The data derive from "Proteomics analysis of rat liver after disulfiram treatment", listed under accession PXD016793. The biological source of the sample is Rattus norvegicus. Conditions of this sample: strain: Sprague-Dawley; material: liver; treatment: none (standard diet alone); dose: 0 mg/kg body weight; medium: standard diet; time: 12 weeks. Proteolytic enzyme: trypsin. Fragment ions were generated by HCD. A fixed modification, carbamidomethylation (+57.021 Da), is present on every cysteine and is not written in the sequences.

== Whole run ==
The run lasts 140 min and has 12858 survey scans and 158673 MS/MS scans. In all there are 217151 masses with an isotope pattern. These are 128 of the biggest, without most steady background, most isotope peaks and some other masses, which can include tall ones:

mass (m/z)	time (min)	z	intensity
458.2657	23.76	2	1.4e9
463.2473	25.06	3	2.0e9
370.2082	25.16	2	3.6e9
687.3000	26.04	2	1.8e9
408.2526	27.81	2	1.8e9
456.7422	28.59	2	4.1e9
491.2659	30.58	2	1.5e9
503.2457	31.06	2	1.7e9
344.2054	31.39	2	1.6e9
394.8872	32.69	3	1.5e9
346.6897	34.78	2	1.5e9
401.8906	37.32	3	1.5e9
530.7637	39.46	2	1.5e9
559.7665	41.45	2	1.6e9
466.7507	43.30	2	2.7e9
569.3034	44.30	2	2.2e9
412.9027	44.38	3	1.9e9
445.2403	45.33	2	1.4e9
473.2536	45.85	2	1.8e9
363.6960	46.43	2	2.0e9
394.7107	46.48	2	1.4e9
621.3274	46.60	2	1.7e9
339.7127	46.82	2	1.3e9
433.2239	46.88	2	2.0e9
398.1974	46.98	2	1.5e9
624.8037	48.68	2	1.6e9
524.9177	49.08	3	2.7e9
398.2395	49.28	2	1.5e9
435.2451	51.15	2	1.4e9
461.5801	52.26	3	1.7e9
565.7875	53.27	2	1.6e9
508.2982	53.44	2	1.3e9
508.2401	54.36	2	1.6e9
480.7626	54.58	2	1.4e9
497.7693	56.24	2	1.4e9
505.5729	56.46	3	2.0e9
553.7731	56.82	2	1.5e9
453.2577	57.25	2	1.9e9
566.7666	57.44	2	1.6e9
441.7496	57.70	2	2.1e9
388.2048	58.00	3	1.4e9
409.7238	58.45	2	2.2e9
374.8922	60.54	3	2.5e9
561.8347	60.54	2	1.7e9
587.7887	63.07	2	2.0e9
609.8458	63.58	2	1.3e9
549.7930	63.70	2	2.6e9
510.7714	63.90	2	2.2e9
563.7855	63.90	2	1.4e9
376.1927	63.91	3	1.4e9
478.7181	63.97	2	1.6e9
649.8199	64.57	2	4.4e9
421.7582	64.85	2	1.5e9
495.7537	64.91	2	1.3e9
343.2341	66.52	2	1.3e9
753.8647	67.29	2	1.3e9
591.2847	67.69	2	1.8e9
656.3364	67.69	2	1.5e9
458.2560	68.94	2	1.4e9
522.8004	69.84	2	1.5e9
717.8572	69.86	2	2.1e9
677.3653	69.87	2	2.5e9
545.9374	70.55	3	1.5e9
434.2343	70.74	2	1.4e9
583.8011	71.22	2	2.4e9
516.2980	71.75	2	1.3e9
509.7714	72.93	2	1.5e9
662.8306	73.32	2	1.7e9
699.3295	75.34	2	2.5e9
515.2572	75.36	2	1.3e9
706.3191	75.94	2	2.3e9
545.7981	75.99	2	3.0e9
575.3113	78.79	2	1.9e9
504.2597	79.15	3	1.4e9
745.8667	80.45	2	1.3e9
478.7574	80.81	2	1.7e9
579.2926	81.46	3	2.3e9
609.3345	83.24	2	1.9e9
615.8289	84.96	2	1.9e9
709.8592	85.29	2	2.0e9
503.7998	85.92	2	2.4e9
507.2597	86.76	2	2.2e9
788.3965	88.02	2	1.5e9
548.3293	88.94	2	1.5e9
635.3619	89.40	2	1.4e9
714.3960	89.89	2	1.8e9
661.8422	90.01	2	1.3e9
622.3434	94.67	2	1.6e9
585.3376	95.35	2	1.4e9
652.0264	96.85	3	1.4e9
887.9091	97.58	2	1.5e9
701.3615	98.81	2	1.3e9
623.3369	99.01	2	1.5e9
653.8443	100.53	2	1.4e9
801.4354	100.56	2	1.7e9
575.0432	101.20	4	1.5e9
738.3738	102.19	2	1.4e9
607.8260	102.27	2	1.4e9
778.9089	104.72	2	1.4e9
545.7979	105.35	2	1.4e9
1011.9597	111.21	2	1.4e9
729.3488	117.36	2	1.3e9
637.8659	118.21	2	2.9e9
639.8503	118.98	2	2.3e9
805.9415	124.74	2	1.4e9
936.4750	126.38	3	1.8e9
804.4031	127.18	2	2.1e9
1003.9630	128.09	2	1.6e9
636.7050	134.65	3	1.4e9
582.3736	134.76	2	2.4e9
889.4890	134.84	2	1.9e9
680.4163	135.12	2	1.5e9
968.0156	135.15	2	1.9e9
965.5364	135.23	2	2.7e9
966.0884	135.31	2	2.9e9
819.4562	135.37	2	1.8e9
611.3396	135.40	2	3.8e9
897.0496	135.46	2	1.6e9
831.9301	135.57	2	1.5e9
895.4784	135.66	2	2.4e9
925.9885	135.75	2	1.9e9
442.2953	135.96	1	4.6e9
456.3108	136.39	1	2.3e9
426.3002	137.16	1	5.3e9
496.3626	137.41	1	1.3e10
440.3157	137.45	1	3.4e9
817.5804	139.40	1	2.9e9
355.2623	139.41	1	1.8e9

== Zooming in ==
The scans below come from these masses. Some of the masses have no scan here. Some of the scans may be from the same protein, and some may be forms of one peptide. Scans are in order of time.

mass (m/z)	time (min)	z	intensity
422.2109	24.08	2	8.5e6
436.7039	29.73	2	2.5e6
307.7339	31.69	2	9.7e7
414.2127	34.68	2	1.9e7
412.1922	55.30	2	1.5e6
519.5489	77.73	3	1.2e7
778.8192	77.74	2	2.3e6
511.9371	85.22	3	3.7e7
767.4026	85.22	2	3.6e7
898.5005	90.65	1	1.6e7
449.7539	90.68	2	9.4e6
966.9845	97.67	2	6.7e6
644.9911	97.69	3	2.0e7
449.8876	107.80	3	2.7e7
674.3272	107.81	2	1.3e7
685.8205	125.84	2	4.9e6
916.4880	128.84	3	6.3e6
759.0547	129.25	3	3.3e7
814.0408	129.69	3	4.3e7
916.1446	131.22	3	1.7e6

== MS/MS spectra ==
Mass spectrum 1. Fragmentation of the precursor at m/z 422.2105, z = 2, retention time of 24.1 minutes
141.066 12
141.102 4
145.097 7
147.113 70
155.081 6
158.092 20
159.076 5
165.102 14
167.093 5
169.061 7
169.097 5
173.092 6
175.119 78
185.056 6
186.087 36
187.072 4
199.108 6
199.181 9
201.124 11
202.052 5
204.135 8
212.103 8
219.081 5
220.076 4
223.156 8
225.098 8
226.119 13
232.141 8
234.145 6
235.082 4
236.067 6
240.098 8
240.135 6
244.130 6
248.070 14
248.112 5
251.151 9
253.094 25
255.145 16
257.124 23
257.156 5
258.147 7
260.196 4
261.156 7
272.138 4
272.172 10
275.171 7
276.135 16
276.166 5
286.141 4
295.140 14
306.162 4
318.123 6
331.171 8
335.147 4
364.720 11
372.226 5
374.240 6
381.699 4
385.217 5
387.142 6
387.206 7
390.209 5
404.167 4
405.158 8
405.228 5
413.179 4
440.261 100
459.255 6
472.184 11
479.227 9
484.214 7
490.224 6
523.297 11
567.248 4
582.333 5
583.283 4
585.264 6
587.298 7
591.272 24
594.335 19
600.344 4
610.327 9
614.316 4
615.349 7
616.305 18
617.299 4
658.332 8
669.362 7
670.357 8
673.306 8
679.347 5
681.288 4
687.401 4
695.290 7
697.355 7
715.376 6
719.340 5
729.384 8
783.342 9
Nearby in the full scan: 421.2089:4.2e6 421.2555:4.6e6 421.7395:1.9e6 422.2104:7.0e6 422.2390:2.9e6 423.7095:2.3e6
Labelled peaks: y1 +R 175.119, y2 +P 272.172, y4 +PA 440.261, y5 +M[Oxidation] 587.298, y6 +A 658.332, b2 +AN 186.087, b3 +A 257.124, y2-NH3 255.145, y5-CH4SO 523.297, y6-CH4SO 594.335, b2-NH3 169.061, b3-NH3 240.098, a2 158.092, precursor-CH4SO++ 390.209
Peptide: ANAM[Oxidation]PAPR (confident)
From: Sulfotransferase 1C2A (Sult1c2a, Q9WUW9) (or a close relative)

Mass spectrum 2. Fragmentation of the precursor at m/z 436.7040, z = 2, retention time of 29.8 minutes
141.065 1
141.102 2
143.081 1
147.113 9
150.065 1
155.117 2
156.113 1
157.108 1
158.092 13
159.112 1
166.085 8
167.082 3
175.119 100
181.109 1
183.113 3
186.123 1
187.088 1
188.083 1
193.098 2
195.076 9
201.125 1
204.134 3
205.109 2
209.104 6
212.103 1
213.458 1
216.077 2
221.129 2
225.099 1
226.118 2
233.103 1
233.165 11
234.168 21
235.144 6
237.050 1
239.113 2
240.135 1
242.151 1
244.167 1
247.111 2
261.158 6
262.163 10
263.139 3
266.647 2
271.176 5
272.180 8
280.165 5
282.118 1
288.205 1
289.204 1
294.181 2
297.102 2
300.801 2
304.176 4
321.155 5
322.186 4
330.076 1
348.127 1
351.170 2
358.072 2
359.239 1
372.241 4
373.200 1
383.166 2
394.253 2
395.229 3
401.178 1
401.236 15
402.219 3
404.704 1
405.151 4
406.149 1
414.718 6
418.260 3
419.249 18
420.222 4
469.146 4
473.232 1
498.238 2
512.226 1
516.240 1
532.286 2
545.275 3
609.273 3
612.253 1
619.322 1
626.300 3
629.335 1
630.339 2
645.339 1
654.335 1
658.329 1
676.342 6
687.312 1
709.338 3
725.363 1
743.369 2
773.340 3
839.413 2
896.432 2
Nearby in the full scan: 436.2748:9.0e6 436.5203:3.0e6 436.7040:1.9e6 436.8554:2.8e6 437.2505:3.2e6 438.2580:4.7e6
Labelled peaks: y1 +K 147.113, y2 +G 204.134, y3 +M[Oxidation] 351.170, y4 +F 498.238, y5 +Q 626.300, y6 +M[Oxidation] 773.340, b2 +VM[Oxidation] 247.111, y2-H2O 186.123, y5-NH3 609.273, y6-CH4SO 709.338, b2-CH4SO 183.113, precursor-CH4SO++ 404.704
Peptide: VM[Oxidation]QFM[Oxidation]GK (fairly confident)
From: Sulfotransferase 1C2A (Sult1c2a, Q9WUW9) (or a close relative)

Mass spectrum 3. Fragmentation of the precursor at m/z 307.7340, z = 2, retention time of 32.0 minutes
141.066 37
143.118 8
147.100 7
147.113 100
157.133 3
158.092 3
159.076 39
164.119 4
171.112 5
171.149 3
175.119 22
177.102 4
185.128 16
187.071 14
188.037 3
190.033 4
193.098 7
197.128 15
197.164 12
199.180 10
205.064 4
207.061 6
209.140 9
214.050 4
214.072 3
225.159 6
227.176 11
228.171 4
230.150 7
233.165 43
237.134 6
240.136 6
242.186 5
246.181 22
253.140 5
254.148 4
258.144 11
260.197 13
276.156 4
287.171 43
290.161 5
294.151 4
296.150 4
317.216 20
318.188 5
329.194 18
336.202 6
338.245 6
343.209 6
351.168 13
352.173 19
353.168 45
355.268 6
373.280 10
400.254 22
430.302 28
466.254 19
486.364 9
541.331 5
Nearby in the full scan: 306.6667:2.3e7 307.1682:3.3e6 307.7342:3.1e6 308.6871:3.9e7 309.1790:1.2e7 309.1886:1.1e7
Labelled peaks: none made
Peptide: unassigned

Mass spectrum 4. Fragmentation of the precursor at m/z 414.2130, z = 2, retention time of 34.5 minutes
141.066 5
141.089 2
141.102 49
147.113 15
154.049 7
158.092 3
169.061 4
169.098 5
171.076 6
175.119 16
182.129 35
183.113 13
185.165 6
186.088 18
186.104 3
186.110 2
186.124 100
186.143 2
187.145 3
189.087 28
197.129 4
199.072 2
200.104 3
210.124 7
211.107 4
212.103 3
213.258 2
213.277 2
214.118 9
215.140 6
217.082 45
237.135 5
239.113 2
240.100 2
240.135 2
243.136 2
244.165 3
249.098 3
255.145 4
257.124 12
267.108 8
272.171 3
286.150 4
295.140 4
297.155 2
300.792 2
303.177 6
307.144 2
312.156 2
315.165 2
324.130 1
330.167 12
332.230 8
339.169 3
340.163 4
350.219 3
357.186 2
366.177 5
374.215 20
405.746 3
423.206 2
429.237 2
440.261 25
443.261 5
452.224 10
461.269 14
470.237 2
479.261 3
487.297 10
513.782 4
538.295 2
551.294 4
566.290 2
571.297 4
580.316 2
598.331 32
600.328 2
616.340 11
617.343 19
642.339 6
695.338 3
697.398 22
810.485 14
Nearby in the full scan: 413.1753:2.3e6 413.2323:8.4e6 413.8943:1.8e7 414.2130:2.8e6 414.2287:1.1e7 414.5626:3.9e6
Relative to scan 1, the neutral mass is about 16.00 Da lighter. Recurring here: that scan's b2, b3, y1, y2 and y4. Moved by the same mass: that scan's y5 to 571.297, y6 to 642.339.
Labelled peaks: y1 +R 175.119, y2 +P 272.171, y4 +PA 440.261, y5 +M 571.297, y5++ 286.150, y6 +A 642.339, b2 +AN 186.088, b3 +A 257.124, y2-NH3 255.145, b2-NH3 169.061, b3-H2O 239.113, b3-NH3 240.100, a2 158.092
Peptide: ANAMPAPR (fairly confident)
From: Sulfotransferase 1C2A (Sult1c2a, Q9WUW9) (or a close relative)

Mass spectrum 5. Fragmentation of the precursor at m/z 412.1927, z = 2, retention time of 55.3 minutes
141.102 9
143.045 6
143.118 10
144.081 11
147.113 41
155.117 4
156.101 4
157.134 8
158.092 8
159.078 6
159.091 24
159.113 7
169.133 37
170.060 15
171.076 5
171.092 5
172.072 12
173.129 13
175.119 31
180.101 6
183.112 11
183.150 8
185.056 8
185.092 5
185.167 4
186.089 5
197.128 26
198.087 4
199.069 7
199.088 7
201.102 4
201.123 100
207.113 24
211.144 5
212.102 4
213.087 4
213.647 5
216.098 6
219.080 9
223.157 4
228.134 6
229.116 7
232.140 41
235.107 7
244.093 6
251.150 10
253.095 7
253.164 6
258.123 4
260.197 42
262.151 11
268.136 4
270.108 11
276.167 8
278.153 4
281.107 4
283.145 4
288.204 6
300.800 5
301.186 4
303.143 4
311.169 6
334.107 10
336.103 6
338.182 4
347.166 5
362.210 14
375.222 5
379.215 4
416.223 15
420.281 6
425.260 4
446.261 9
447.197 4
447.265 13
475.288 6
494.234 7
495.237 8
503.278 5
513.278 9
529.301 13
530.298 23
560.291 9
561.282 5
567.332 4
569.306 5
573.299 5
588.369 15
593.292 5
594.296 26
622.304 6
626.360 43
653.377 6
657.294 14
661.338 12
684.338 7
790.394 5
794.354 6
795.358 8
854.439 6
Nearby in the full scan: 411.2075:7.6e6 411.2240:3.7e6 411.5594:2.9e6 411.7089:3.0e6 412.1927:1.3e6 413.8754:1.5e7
Labelled peaks: none made
Peptide: no reliable match

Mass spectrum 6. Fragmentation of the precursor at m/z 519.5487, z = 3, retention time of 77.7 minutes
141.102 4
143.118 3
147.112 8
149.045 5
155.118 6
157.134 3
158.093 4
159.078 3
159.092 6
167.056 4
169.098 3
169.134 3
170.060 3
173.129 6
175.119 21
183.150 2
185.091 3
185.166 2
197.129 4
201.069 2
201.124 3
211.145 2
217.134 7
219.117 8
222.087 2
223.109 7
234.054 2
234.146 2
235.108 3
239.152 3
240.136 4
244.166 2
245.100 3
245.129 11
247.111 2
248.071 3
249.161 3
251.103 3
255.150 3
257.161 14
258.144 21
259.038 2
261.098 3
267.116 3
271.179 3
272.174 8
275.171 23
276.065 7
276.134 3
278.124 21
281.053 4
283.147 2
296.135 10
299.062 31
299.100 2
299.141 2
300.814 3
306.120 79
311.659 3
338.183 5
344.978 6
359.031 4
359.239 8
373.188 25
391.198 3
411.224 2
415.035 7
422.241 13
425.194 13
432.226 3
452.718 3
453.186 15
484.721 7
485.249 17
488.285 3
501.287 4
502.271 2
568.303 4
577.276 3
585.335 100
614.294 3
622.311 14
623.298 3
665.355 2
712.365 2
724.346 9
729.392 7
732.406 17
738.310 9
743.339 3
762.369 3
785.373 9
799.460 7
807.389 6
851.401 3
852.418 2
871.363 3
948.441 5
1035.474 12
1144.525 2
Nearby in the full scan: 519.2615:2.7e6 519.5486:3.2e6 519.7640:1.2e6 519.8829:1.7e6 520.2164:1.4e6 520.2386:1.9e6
Labelled peaks: y1 +R 175.119, y2 +Y 338.183, y3 +F 485.249, y4 +H 622.311, y4++ 311.659, y5 +Y 785.373, y6 +Y 948.441, y7 +S 1035.474, b2 +DC 276.065, y1-NH3 158.093, a2 248.071
Peptide: DCM[Oxidation]VSYYHFYR (fairly confident)
From: Sulfotransferase 1C2A (Sult1c2a, Q9WUW9) (or a close relative)

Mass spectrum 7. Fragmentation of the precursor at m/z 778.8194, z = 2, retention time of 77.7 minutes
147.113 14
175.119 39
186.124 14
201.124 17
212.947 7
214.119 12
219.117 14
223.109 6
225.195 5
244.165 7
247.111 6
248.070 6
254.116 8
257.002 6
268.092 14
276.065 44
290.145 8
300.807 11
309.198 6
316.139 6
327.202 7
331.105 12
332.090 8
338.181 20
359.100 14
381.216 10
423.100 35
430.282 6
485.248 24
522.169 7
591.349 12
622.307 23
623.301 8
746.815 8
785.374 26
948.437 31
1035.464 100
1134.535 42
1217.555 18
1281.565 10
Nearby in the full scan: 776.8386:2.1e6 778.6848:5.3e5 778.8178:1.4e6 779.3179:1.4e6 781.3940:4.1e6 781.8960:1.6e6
Same neutral mass as scan 6, at another charge and at about the same time. The peaks in common include that scan's b2, y1, y2, y3, y4, y5, y6 and y7.
Labelled peaks: y1 +R 175.119, y2 +Y 338.181, y3 +F 485.248, y4 +H 622.307, y5 +Y 785.374, y6 +Y 948.437, y7 +S 1035.464, y8 +V 1134.535, y9 +M[Oxidation] 1281.565, b2 +DC 276.065, b3 +M[Oxidation] 423.100, b4 +V 522.169, b3-CH4SO 359.100, a2 248.070, precursor-CH4SO++ 746.815, int(M[Oxidation]V-CO) 219.117, int(M[Oxidation]V) 247.111
Peptide: DCM[Oxidation]VSYYHFYR (confident)
From: Sulfotransferase 1C2A (Sult1c2a, Q9WUW9) (or a close relative)

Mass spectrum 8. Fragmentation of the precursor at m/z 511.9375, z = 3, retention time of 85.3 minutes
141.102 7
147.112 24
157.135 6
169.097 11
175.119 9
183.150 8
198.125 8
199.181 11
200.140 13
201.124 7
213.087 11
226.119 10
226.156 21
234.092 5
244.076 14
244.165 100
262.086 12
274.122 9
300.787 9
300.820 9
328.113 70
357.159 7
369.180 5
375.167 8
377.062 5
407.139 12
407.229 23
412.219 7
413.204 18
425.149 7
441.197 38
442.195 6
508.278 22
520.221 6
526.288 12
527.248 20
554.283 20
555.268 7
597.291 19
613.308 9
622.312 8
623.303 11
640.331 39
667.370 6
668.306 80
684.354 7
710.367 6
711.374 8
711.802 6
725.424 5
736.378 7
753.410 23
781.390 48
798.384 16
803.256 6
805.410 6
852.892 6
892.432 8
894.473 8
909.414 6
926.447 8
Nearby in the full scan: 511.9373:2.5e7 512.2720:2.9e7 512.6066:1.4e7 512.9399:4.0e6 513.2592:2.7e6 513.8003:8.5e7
Labelled peaks: y1 +K 147.112, y2 +P 244.165, y3 +Y 407.229, y4 +T 508.278, y5 +C 668.306, y6 +I 781.390, y7 +L 894.473, b2 +AK 200.140, b4 +PD 412.219, b5 +D 527.248, b6 +L 640.331, b7 +L 753.410, y2-H2O 226.156, b6-H2O 622.312, b6-NH3 623.303, int(PD) 213.087, int(CT-CO) 234.092, int(CT-H2O) 244.076, int(CT) 262.086, int(IC) 274.122, int(PDD) 328.113, int(ICT-H2O) 357.159, int(ICT) 375.167, int(CTY-H2O) 407.139, int(CTY) 425.149, int(PDDL) 441.197, int(PDDLL) 554.283, int(PDDLLI) 667.370
Peptide: AKPDDLLICTYPK (confident)
From: Sulfotransferase 1C2A (Sult1c2a, Q9WUW9) (or a close relative)

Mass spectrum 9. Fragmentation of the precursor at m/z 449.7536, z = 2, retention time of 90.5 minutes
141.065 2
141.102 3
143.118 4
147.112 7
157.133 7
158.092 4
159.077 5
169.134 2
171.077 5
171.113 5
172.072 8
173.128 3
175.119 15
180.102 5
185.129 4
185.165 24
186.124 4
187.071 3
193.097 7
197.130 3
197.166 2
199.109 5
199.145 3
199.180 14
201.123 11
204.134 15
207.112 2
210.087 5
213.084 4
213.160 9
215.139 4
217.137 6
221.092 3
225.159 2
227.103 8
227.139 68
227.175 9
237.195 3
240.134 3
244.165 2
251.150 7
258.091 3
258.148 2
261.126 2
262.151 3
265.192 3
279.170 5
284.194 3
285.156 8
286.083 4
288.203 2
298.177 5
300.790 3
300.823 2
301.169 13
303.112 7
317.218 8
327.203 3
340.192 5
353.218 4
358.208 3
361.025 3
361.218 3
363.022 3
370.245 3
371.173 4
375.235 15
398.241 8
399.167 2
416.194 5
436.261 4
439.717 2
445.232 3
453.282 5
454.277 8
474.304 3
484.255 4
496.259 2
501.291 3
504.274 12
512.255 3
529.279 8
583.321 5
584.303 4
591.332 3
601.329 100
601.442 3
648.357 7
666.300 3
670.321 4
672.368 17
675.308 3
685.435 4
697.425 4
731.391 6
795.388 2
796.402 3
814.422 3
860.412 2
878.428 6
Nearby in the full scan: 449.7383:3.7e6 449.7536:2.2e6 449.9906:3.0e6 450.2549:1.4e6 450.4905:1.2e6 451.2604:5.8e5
Labelled peaks: y1 +R 175.119, y2 +S 262.151, y3 +L 375.235, y4 +E 504.274, y5 +P 601.329, y5++ 301.169, y6 +A 672.368, b2 +[Acetyl]-AL 227.139, b3 +A 298.177, y1-NH3 158.092, y3-NH3 358.208, y5-H2O 583.321, y5-NH3 584.303, a2 199.145
Peptide: [Acetyl]-ALAPELSR (confident)
From: Sulfotransferase 1C2A (Sult1c2a, Q9WUW9) (or a close relative)
Apparently also in the isolation window: LLGNMIVIM[Oxidation]M[Oxidation]GHHLGK, charge 4, m/z 449.74; its peaks: y1 147.112, y2 204.134, b2 227.175, b3 284.194, y3 317.218, b4 398.241, y4 454.277, b5 529.279, y5 591.332, y6 648.357, y7 795.388

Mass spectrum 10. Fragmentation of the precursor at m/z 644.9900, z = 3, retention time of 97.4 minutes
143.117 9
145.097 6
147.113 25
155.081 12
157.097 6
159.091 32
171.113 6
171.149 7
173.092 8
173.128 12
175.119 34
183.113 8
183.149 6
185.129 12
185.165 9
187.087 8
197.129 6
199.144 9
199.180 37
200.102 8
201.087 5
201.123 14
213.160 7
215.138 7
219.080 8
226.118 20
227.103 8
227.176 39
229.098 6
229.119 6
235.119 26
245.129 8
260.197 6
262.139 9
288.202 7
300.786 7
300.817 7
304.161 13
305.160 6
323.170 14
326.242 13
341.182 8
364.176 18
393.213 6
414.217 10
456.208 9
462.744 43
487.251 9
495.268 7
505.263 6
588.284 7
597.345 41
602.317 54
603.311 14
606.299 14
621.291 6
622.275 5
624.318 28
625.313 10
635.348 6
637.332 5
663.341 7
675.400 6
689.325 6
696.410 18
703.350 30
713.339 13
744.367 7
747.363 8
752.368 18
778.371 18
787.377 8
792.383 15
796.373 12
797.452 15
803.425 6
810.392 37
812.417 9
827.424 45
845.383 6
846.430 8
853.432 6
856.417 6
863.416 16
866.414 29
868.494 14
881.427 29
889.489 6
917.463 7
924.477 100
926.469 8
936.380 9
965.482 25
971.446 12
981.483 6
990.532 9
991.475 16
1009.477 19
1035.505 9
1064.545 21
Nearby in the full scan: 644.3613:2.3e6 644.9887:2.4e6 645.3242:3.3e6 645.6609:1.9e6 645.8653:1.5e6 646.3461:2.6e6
Labelled peaks: y1 +K 147.113, y2 +D 262.139, y5 +SGV 505.263, y6 +P 602.317, y8 +PQ 827.424, y8++ 414.217, y9 +P 924.477, y9++ 462.744, b2 +HP 235.119, b4 +FI 495.268, b5 +E 624.318, b6 +W 810.392, b7 +A 881.427, b8 +Q 1009.477, y5-H2O 487.251, y7-NH3 713.339, y10-NH3 1035.505, b3-H2O 364.176, b5-H2O 606.299, b6-H2O 792.383, b7-H2O 863.416, b8-H2O 991.475, b14-NH3++ 778.371, a7 853.432, int(GV) 157.097, int(AQ) 200.102, int(QP) 226.118, int(PF) 245.129, int(QPP) 323.170, int(PSGV) 341.182, int(PSGVD) 456.208, int(PFIEWA) 744.367, immonium W 159.091
Peptide: HPFIEWAQPPQPSGVDK (confident)
From: a variant or close relative of Sulfotransferase 1C2A (Sult1c2a, Q9WUW9)

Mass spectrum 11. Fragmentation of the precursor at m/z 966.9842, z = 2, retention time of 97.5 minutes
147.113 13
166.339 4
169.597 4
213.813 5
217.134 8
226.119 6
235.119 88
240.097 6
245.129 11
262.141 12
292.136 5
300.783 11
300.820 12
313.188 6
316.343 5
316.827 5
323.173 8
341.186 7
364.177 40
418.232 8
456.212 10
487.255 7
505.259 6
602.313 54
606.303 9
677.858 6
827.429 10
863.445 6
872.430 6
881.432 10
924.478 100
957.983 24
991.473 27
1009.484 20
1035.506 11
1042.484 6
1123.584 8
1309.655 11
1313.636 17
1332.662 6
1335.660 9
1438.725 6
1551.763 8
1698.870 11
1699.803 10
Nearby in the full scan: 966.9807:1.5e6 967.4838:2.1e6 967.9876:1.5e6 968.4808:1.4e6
The same neutral mass as scan 10, at another charge and at about the same time. Shared peaks include that scan's b7, b8, y1, y2, y5, y6, y8 and y9.
Labelled peaks: y1 +K 147.113, y2 +D 262.141, y4 +GV 418.232, y5 +S 505.259, y6 +P 602.313, y8 +PQ 827.429, y9 +P 924.478, y11 +AQ 1123.584, y12 +W 1309.655, y14 +IE 1551.763, y15 +F 1698.870, b2 +HP 235.119, b7 881.432, b8 +Q 1009.484, y5-H2O 487.255, y10-NH3 1035.506, b3-H2O 364.177, b5-H2O 606.303, b8-H2O 991.473, b11-H2O 1313.636, precursor-H2O++ 957.983, int(PF-CO) 217.134, int(QP) 226.119, int(PF) 245.129, int(QPP) 323.173, int(PSGVD) 456.212
Peptide: HPFIEWAQPPQPSGVDK (confident)
From: a variant or close relative of Sulfotransferase 1C2A (Sult1c2a, Q9WUW9)

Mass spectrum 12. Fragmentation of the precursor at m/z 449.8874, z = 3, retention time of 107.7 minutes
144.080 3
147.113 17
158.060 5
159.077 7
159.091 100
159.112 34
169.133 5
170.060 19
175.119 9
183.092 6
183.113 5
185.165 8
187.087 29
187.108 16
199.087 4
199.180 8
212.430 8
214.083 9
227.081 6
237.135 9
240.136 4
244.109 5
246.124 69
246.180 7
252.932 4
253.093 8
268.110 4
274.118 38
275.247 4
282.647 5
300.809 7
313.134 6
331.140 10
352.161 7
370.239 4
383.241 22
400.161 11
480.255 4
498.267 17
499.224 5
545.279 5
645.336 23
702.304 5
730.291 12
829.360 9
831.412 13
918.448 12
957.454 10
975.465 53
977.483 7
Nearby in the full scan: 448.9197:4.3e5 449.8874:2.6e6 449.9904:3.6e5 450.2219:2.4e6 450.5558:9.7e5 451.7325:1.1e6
Labelled peaks: y1 +K 147.113, y2 +V 246.180, y3 +H 383.241, y4 +D 498.267, y5 +F 645.336, y6 +W 831.412, y7 +S 918.448, y8 +G 975.465, b2 +VS 187.108, y4-H2O 480.255, y8-H2O 957.454, a2 159.112, int(HV) 237.135, int(WG) 244.109, int(SW-CO) 246.124, int(DH) 253.093, int(SW) 274.118, int(SWG) 331.140, int(DHV) 352.161, int(FDH) 400.161, immonium W 159.091
Peptide: VSWGSWFDHVK (confident)
From: Sulfotransferase 1C2A (Sult1c2a, Q9WUW9) (or a close relative)

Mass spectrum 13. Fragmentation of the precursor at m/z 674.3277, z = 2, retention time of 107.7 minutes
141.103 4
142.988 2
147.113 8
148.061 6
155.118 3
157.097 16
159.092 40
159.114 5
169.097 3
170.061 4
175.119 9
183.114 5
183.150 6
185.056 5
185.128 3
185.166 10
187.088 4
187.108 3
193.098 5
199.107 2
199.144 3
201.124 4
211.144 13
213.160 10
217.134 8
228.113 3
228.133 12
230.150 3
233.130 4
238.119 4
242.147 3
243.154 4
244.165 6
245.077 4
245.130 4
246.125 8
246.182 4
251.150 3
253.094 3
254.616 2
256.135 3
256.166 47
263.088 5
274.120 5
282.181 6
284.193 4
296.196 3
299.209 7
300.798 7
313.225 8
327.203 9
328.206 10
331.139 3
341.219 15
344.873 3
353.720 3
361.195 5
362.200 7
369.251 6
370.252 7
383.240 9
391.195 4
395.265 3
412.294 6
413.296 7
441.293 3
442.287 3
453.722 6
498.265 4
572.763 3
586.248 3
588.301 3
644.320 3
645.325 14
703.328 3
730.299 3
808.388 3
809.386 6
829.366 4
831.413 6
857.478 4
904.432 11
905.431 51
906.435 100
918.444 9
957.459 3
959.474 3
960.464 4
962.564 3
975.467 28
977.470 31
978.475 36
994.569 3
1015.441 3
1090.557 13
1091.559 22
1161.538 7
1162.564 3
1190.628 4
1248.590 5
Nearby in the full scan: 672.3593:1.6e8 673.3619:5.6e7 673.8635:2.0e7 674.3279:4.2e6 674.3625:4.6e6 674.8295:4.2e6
The same neutral mass as scan 12, at another charge and at about the same time. Recurring here: scan 12's y1, y2, y3, y4, y5, y6, y7 and y8.
Labelled peaks: y1 +K 147.113, y2 +V 246.182, y3 +H 383.240, y4 +D 498.265, y5 +F 645.325, y6 +W 831.413, y7 +S 918.444, y8 +G 975.467, y9 +W 1161.538, y10 +S 1248.590, b2 +VS 187.108, b6 703.328, y8-H2O 957.459, y9-NH3++ 572.763, b2-H2O 169.097, a2 159.114, immonium W 159.092
Peptide: VSWGSWFDHVK (confident)
From: Sulfotransferase 1C2A (Sult1c2a, Q9WUW9) (or a close relative)

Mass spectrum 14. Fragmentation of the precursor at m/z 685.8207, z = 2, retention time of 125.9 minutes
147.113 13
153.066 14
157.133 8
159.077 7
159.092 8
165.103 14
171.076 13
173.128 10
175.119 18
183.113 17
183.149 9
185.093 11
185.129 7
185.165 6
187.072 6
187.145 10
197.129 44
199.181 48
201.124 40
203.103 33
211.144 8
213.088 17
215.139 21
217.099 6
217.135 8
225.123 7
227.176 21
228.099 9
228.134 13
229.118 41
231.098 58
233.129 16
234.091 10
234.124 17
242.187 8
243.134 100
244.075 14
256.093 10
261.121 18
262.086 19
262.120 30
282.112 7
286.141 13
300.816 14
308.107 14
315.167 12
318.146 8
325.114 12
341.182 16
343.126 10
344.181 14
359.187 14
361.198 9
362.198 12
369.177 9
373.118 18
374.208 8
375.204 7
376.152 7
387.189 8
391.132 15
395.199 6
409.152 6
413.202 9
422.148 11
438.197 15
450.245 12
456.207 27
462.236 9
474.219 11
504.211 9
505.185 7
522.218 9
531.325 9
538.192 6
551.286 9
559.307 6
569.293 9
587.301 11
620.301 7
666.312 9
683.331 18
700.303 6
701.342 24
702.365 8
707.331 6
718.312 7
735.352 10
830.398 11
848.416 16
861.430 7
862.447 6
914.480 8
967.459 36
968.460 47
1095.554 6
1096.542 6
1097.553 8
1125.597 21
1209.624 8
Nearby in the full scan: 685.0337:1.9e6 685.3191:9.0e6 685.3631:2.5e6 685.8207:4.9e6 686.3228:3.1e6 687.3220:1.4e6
Labelled peaks: y3 +TEL 362.198, y4 +C 522.218, b2 +LD 229.118, b3 +G 286.141, b4 +T 387.189, b5 +S 474.219, b6 +L 587.301, b7 +N 701.342, b8 +F 848.416, y2-H2O 243.134, y3-H2O 344.181, y4-H2O 504.211, b4-H2O 369.177, b5-H2O 456.207, b6-H2O 569.293, b7-H2O 683.331, b8-H2O 830.398, a2 201.124, a6 559.307, int(SLN) 315.167, int(LNF) 375.204, int(FCT) 409.152, int(NFC) 422.148, int(SLNF) 462.236, int(FCTE) 538.192
Peptide: LDGTSLNFCTEL via the M+1 peak (confident)
From: a variant or close relative of Sulfotransferase 1C2A (Sult1c2a, Q9WUW9)

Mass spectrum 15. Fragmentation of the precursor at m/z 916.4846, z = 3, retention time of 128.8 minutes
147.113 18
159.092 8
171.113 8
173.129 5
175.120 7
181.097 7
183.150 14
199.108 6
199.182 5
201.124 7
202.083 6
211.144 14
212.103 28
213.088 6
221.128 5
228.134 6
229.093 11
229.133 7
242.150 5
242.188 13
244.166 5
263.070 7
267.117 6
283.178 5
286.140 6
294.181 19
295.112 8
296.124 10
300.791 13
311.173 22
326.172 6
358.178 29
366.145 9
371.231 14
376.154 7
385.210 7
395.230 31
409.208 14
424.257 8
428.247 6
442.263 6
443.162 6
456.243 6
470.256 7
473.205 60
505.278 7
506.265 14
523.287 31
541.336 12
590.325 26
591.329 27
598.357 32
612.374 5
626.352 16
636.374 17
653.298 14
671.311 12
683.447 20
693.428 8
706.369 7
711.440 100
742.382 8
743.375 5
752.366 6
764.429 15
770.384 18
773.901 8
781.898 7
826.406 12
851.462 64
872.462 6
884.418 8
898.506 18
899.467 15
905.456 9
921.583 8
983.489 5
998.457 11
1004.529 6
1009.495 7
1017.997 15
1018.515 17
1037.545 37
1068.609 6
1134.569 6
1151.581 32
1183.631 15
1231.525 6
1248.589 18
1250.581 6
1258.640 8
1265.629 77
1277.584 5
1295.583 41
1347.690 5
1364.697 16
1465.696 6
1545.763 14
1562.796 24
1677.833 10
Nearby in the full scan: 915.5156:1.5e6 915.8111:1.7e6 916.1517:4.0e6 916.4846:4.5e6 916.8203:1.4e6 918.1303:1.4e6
Labelled peaks: y1 +K 147.113, y2 +F 294.181, y3 +T 395.230, y4 +Q 523.287, y5 +I 636.374, y6 +Q 764.429, y7 +S 851.462, y8 +W 1037.545, y9 +N 1151.581, y10 +N 1265.629, y11 +V 1364.697, y13 +PT 1562.796, y13++ 781.898, y14 +D 1677.833, y17++ +PLM[Oxidation] 1017.997, b2 +LK 242.188, b3 +E 371.231, b5 +VA 541.336, b6 +G 598.357, b7 +I 711.440, b9 +PL 921.583, b10 +M[Oxidation] 1068.609, b11 +D 1183.631, y4-H2O 505.278, y4-NH3 506.265, y9-NH3 1134.569, y10-NH3 1248.589, y11-NH3 1347.690, y13-NH3 1545.763, y17-NH3++ 1009.495, b7-H2O 693.428, a7 683.447, int(VA) 171.113, int(TV-CO) 173.129, int(PT-H2O) 181.097, int(IP-CO) 183.150, int(PT) 199.108, int(TV) 201.124, int(IP) 211.144, int(DP) 213.088, int(VAG) 228.134, int(NN) 229.093, int(QI) 242.150, int(M[Oxidation]D) 263.070, int(PLM[Oxidation]) 358.178, int(LM[Oxidation]D) 376.154, int(KEVA) 428.247, int(PLM[Oxidation]D) 473.205, int(PLM[Oxidation]DPT) 671.311, immonium W 159.092
Peptide: LKEVAGIPLM[Oxidation]DPTVNNWSQIQTFK via the M+2 peak (confident)
From: Sulfotransferase 1C2A (Sult1c2a, Q9WUW9)

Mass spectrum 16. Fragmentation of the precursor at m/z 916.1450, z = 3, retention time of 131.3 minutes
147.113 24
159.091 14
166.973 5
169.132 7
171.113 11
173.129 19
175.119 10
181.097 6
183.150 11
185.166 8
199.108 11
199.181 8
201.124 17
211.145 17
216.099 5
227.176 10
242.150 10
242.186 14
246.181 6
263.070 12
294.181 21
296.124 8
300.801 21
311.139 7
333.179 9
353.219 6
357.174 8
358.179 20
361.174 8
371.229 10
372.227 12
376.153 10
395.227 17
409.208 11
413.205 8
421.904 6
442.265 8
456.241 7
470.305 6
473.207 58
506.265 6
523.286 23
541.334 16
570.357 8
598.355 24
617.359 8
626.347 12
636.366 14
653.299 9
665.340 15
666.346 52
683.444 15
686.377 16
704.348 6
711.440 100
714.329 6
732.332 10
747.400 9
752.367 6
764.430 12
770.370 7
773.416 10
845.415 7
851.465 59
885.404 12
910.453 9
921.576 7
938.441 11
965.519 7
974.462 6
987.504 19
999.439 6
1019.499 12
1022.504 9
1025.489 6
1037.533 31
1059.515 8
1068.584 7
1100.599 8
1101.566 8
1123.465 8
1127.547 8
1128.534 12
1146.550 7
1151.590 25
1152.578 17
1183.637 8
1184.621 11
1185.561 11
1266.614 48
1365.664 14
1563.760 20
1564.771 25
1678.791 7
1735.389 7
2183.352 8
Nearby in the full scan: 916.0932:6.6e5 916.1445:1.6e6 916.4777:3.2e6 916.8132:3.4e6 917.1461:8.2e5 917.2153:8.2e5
Labelled peaks: y1 +K 147.113, y2 +F 294.181, y3 +T 395.227, y4 +Q 523.286, y5 +I 636.366, y6 +Q 764.430, y7 +S 851.465, y8 +W 1037.533, y9 +N 1151.590, y10 +N[Deamidated] 1266.614, y14 1678.791, b2 +LK 242.186, b3 +E 371.229, b5 +VA 541.334, b6 +G 598.355, b7 +I 711.440, b9 +PL 921.576, b11 +M[Oxidation]D 1183.637, y4-NH3 506.265, y6-NH3 747.400, b3-H2O 353.219, a6 570.357, a7 683.444, int(VA) 171.113, int(TV-CO) 173.129, int(PT-H2O) 181.097, int(IP-CO) 183.150, int(PT) 199.108, int(TV) 201.124, int(IP) 211.145, int(SQ) 216.099, int(QI) 242.150, int(M[Oxidation]D) 263.070, int(EVAG) 357.174, int(PLM[Oxidation]) 358.179, int(LM[Oxidation]D) 376.153, int(DPTV) 413.205, int(PLM[Oxidation]D) 473.207, immonium W 159.091
Peptide: LKEVAGIPLM[Oxidation]DPTVN[Deamidated]NWSQIQTFK (leaning); LKEVAGIPLM[Oxidation]DPTVNN[Deamidated]WSQIQTFK (doubtful)
These differ only in where the modification sits.
From: Sulfotransferase 1C2A (Sult1c2a, Q9WUW9)

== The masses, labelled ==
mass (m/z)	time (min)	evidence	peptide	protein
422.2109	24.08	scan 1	ANAM[Oxidation]PAPR	Sult1c2a (or a close relative)
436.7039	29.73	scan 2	VM[Oxidation]QFM[Oxidation]GK	Sult1c2a (or a close relative)
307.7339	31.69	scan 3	not assigned	-
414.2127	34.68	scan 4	ANAMPAPR	Sult1c2a (or a close relative)
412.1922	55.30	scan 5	not assigned	-
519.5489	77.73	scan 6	DCM[Oxidation]VSYYHFYR	Sult1c2a (or a close relative)
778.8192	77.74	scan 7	DCM[Oxidation]VSYYHFYR	Sult1c2a (or a close relative)
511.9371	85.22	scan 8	AKPDDLLICTYPK	Sult1c2a (or a close relative)
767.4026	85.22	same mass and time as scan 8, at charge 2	AKPDDLLICTYPK	Sult1c2a (or a close relative)
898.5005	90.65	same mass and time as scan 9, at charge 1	[Acetyl]-ALAPELSR	Sult1c2a (or a close relative)
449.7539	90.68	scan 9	[Acetyl]-ALAPELSR	Sult1c2a (or a close relative)
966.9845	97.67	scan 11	HPFIEWAQPPQPSGVDK	a variant or close relative of Sult1c2a
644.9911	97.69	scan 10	HPFIEWAQPPQPSGVDK	a variant or close relative of Sult1c2a
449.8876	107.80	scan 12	VSWGSWFDHVK	Sult1c2a (or a close relative)
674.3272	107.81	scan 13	VSWGSWFDHVK	Sult1c2a (or a close relative)
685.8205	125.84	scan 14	LDGTSLNFCTEL via the M+1 peak	a variant or close relative of Sult1c2a
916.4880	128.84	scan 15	LKEVAGIPLM[Oxidation]DPTVNNWSQIQTFK via the M+2 peak	Sult1c2a
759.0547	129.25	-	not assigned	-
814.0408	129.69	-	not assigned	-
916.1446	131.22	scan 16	LKEVAGIPLM[Oxidation]DPTVN[Deamidated]NWSQIQTFK (site uncertain)	Sult1c2a

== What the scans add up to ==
- Scans 1, 2, 4, 6, 7, 8, 9, 10, 11, 12, 13, 14, 15 and 16: 9 peptides of Sulfotransferase 1C2A (Sult1c2a, Q9WUW9) or of its close relatives.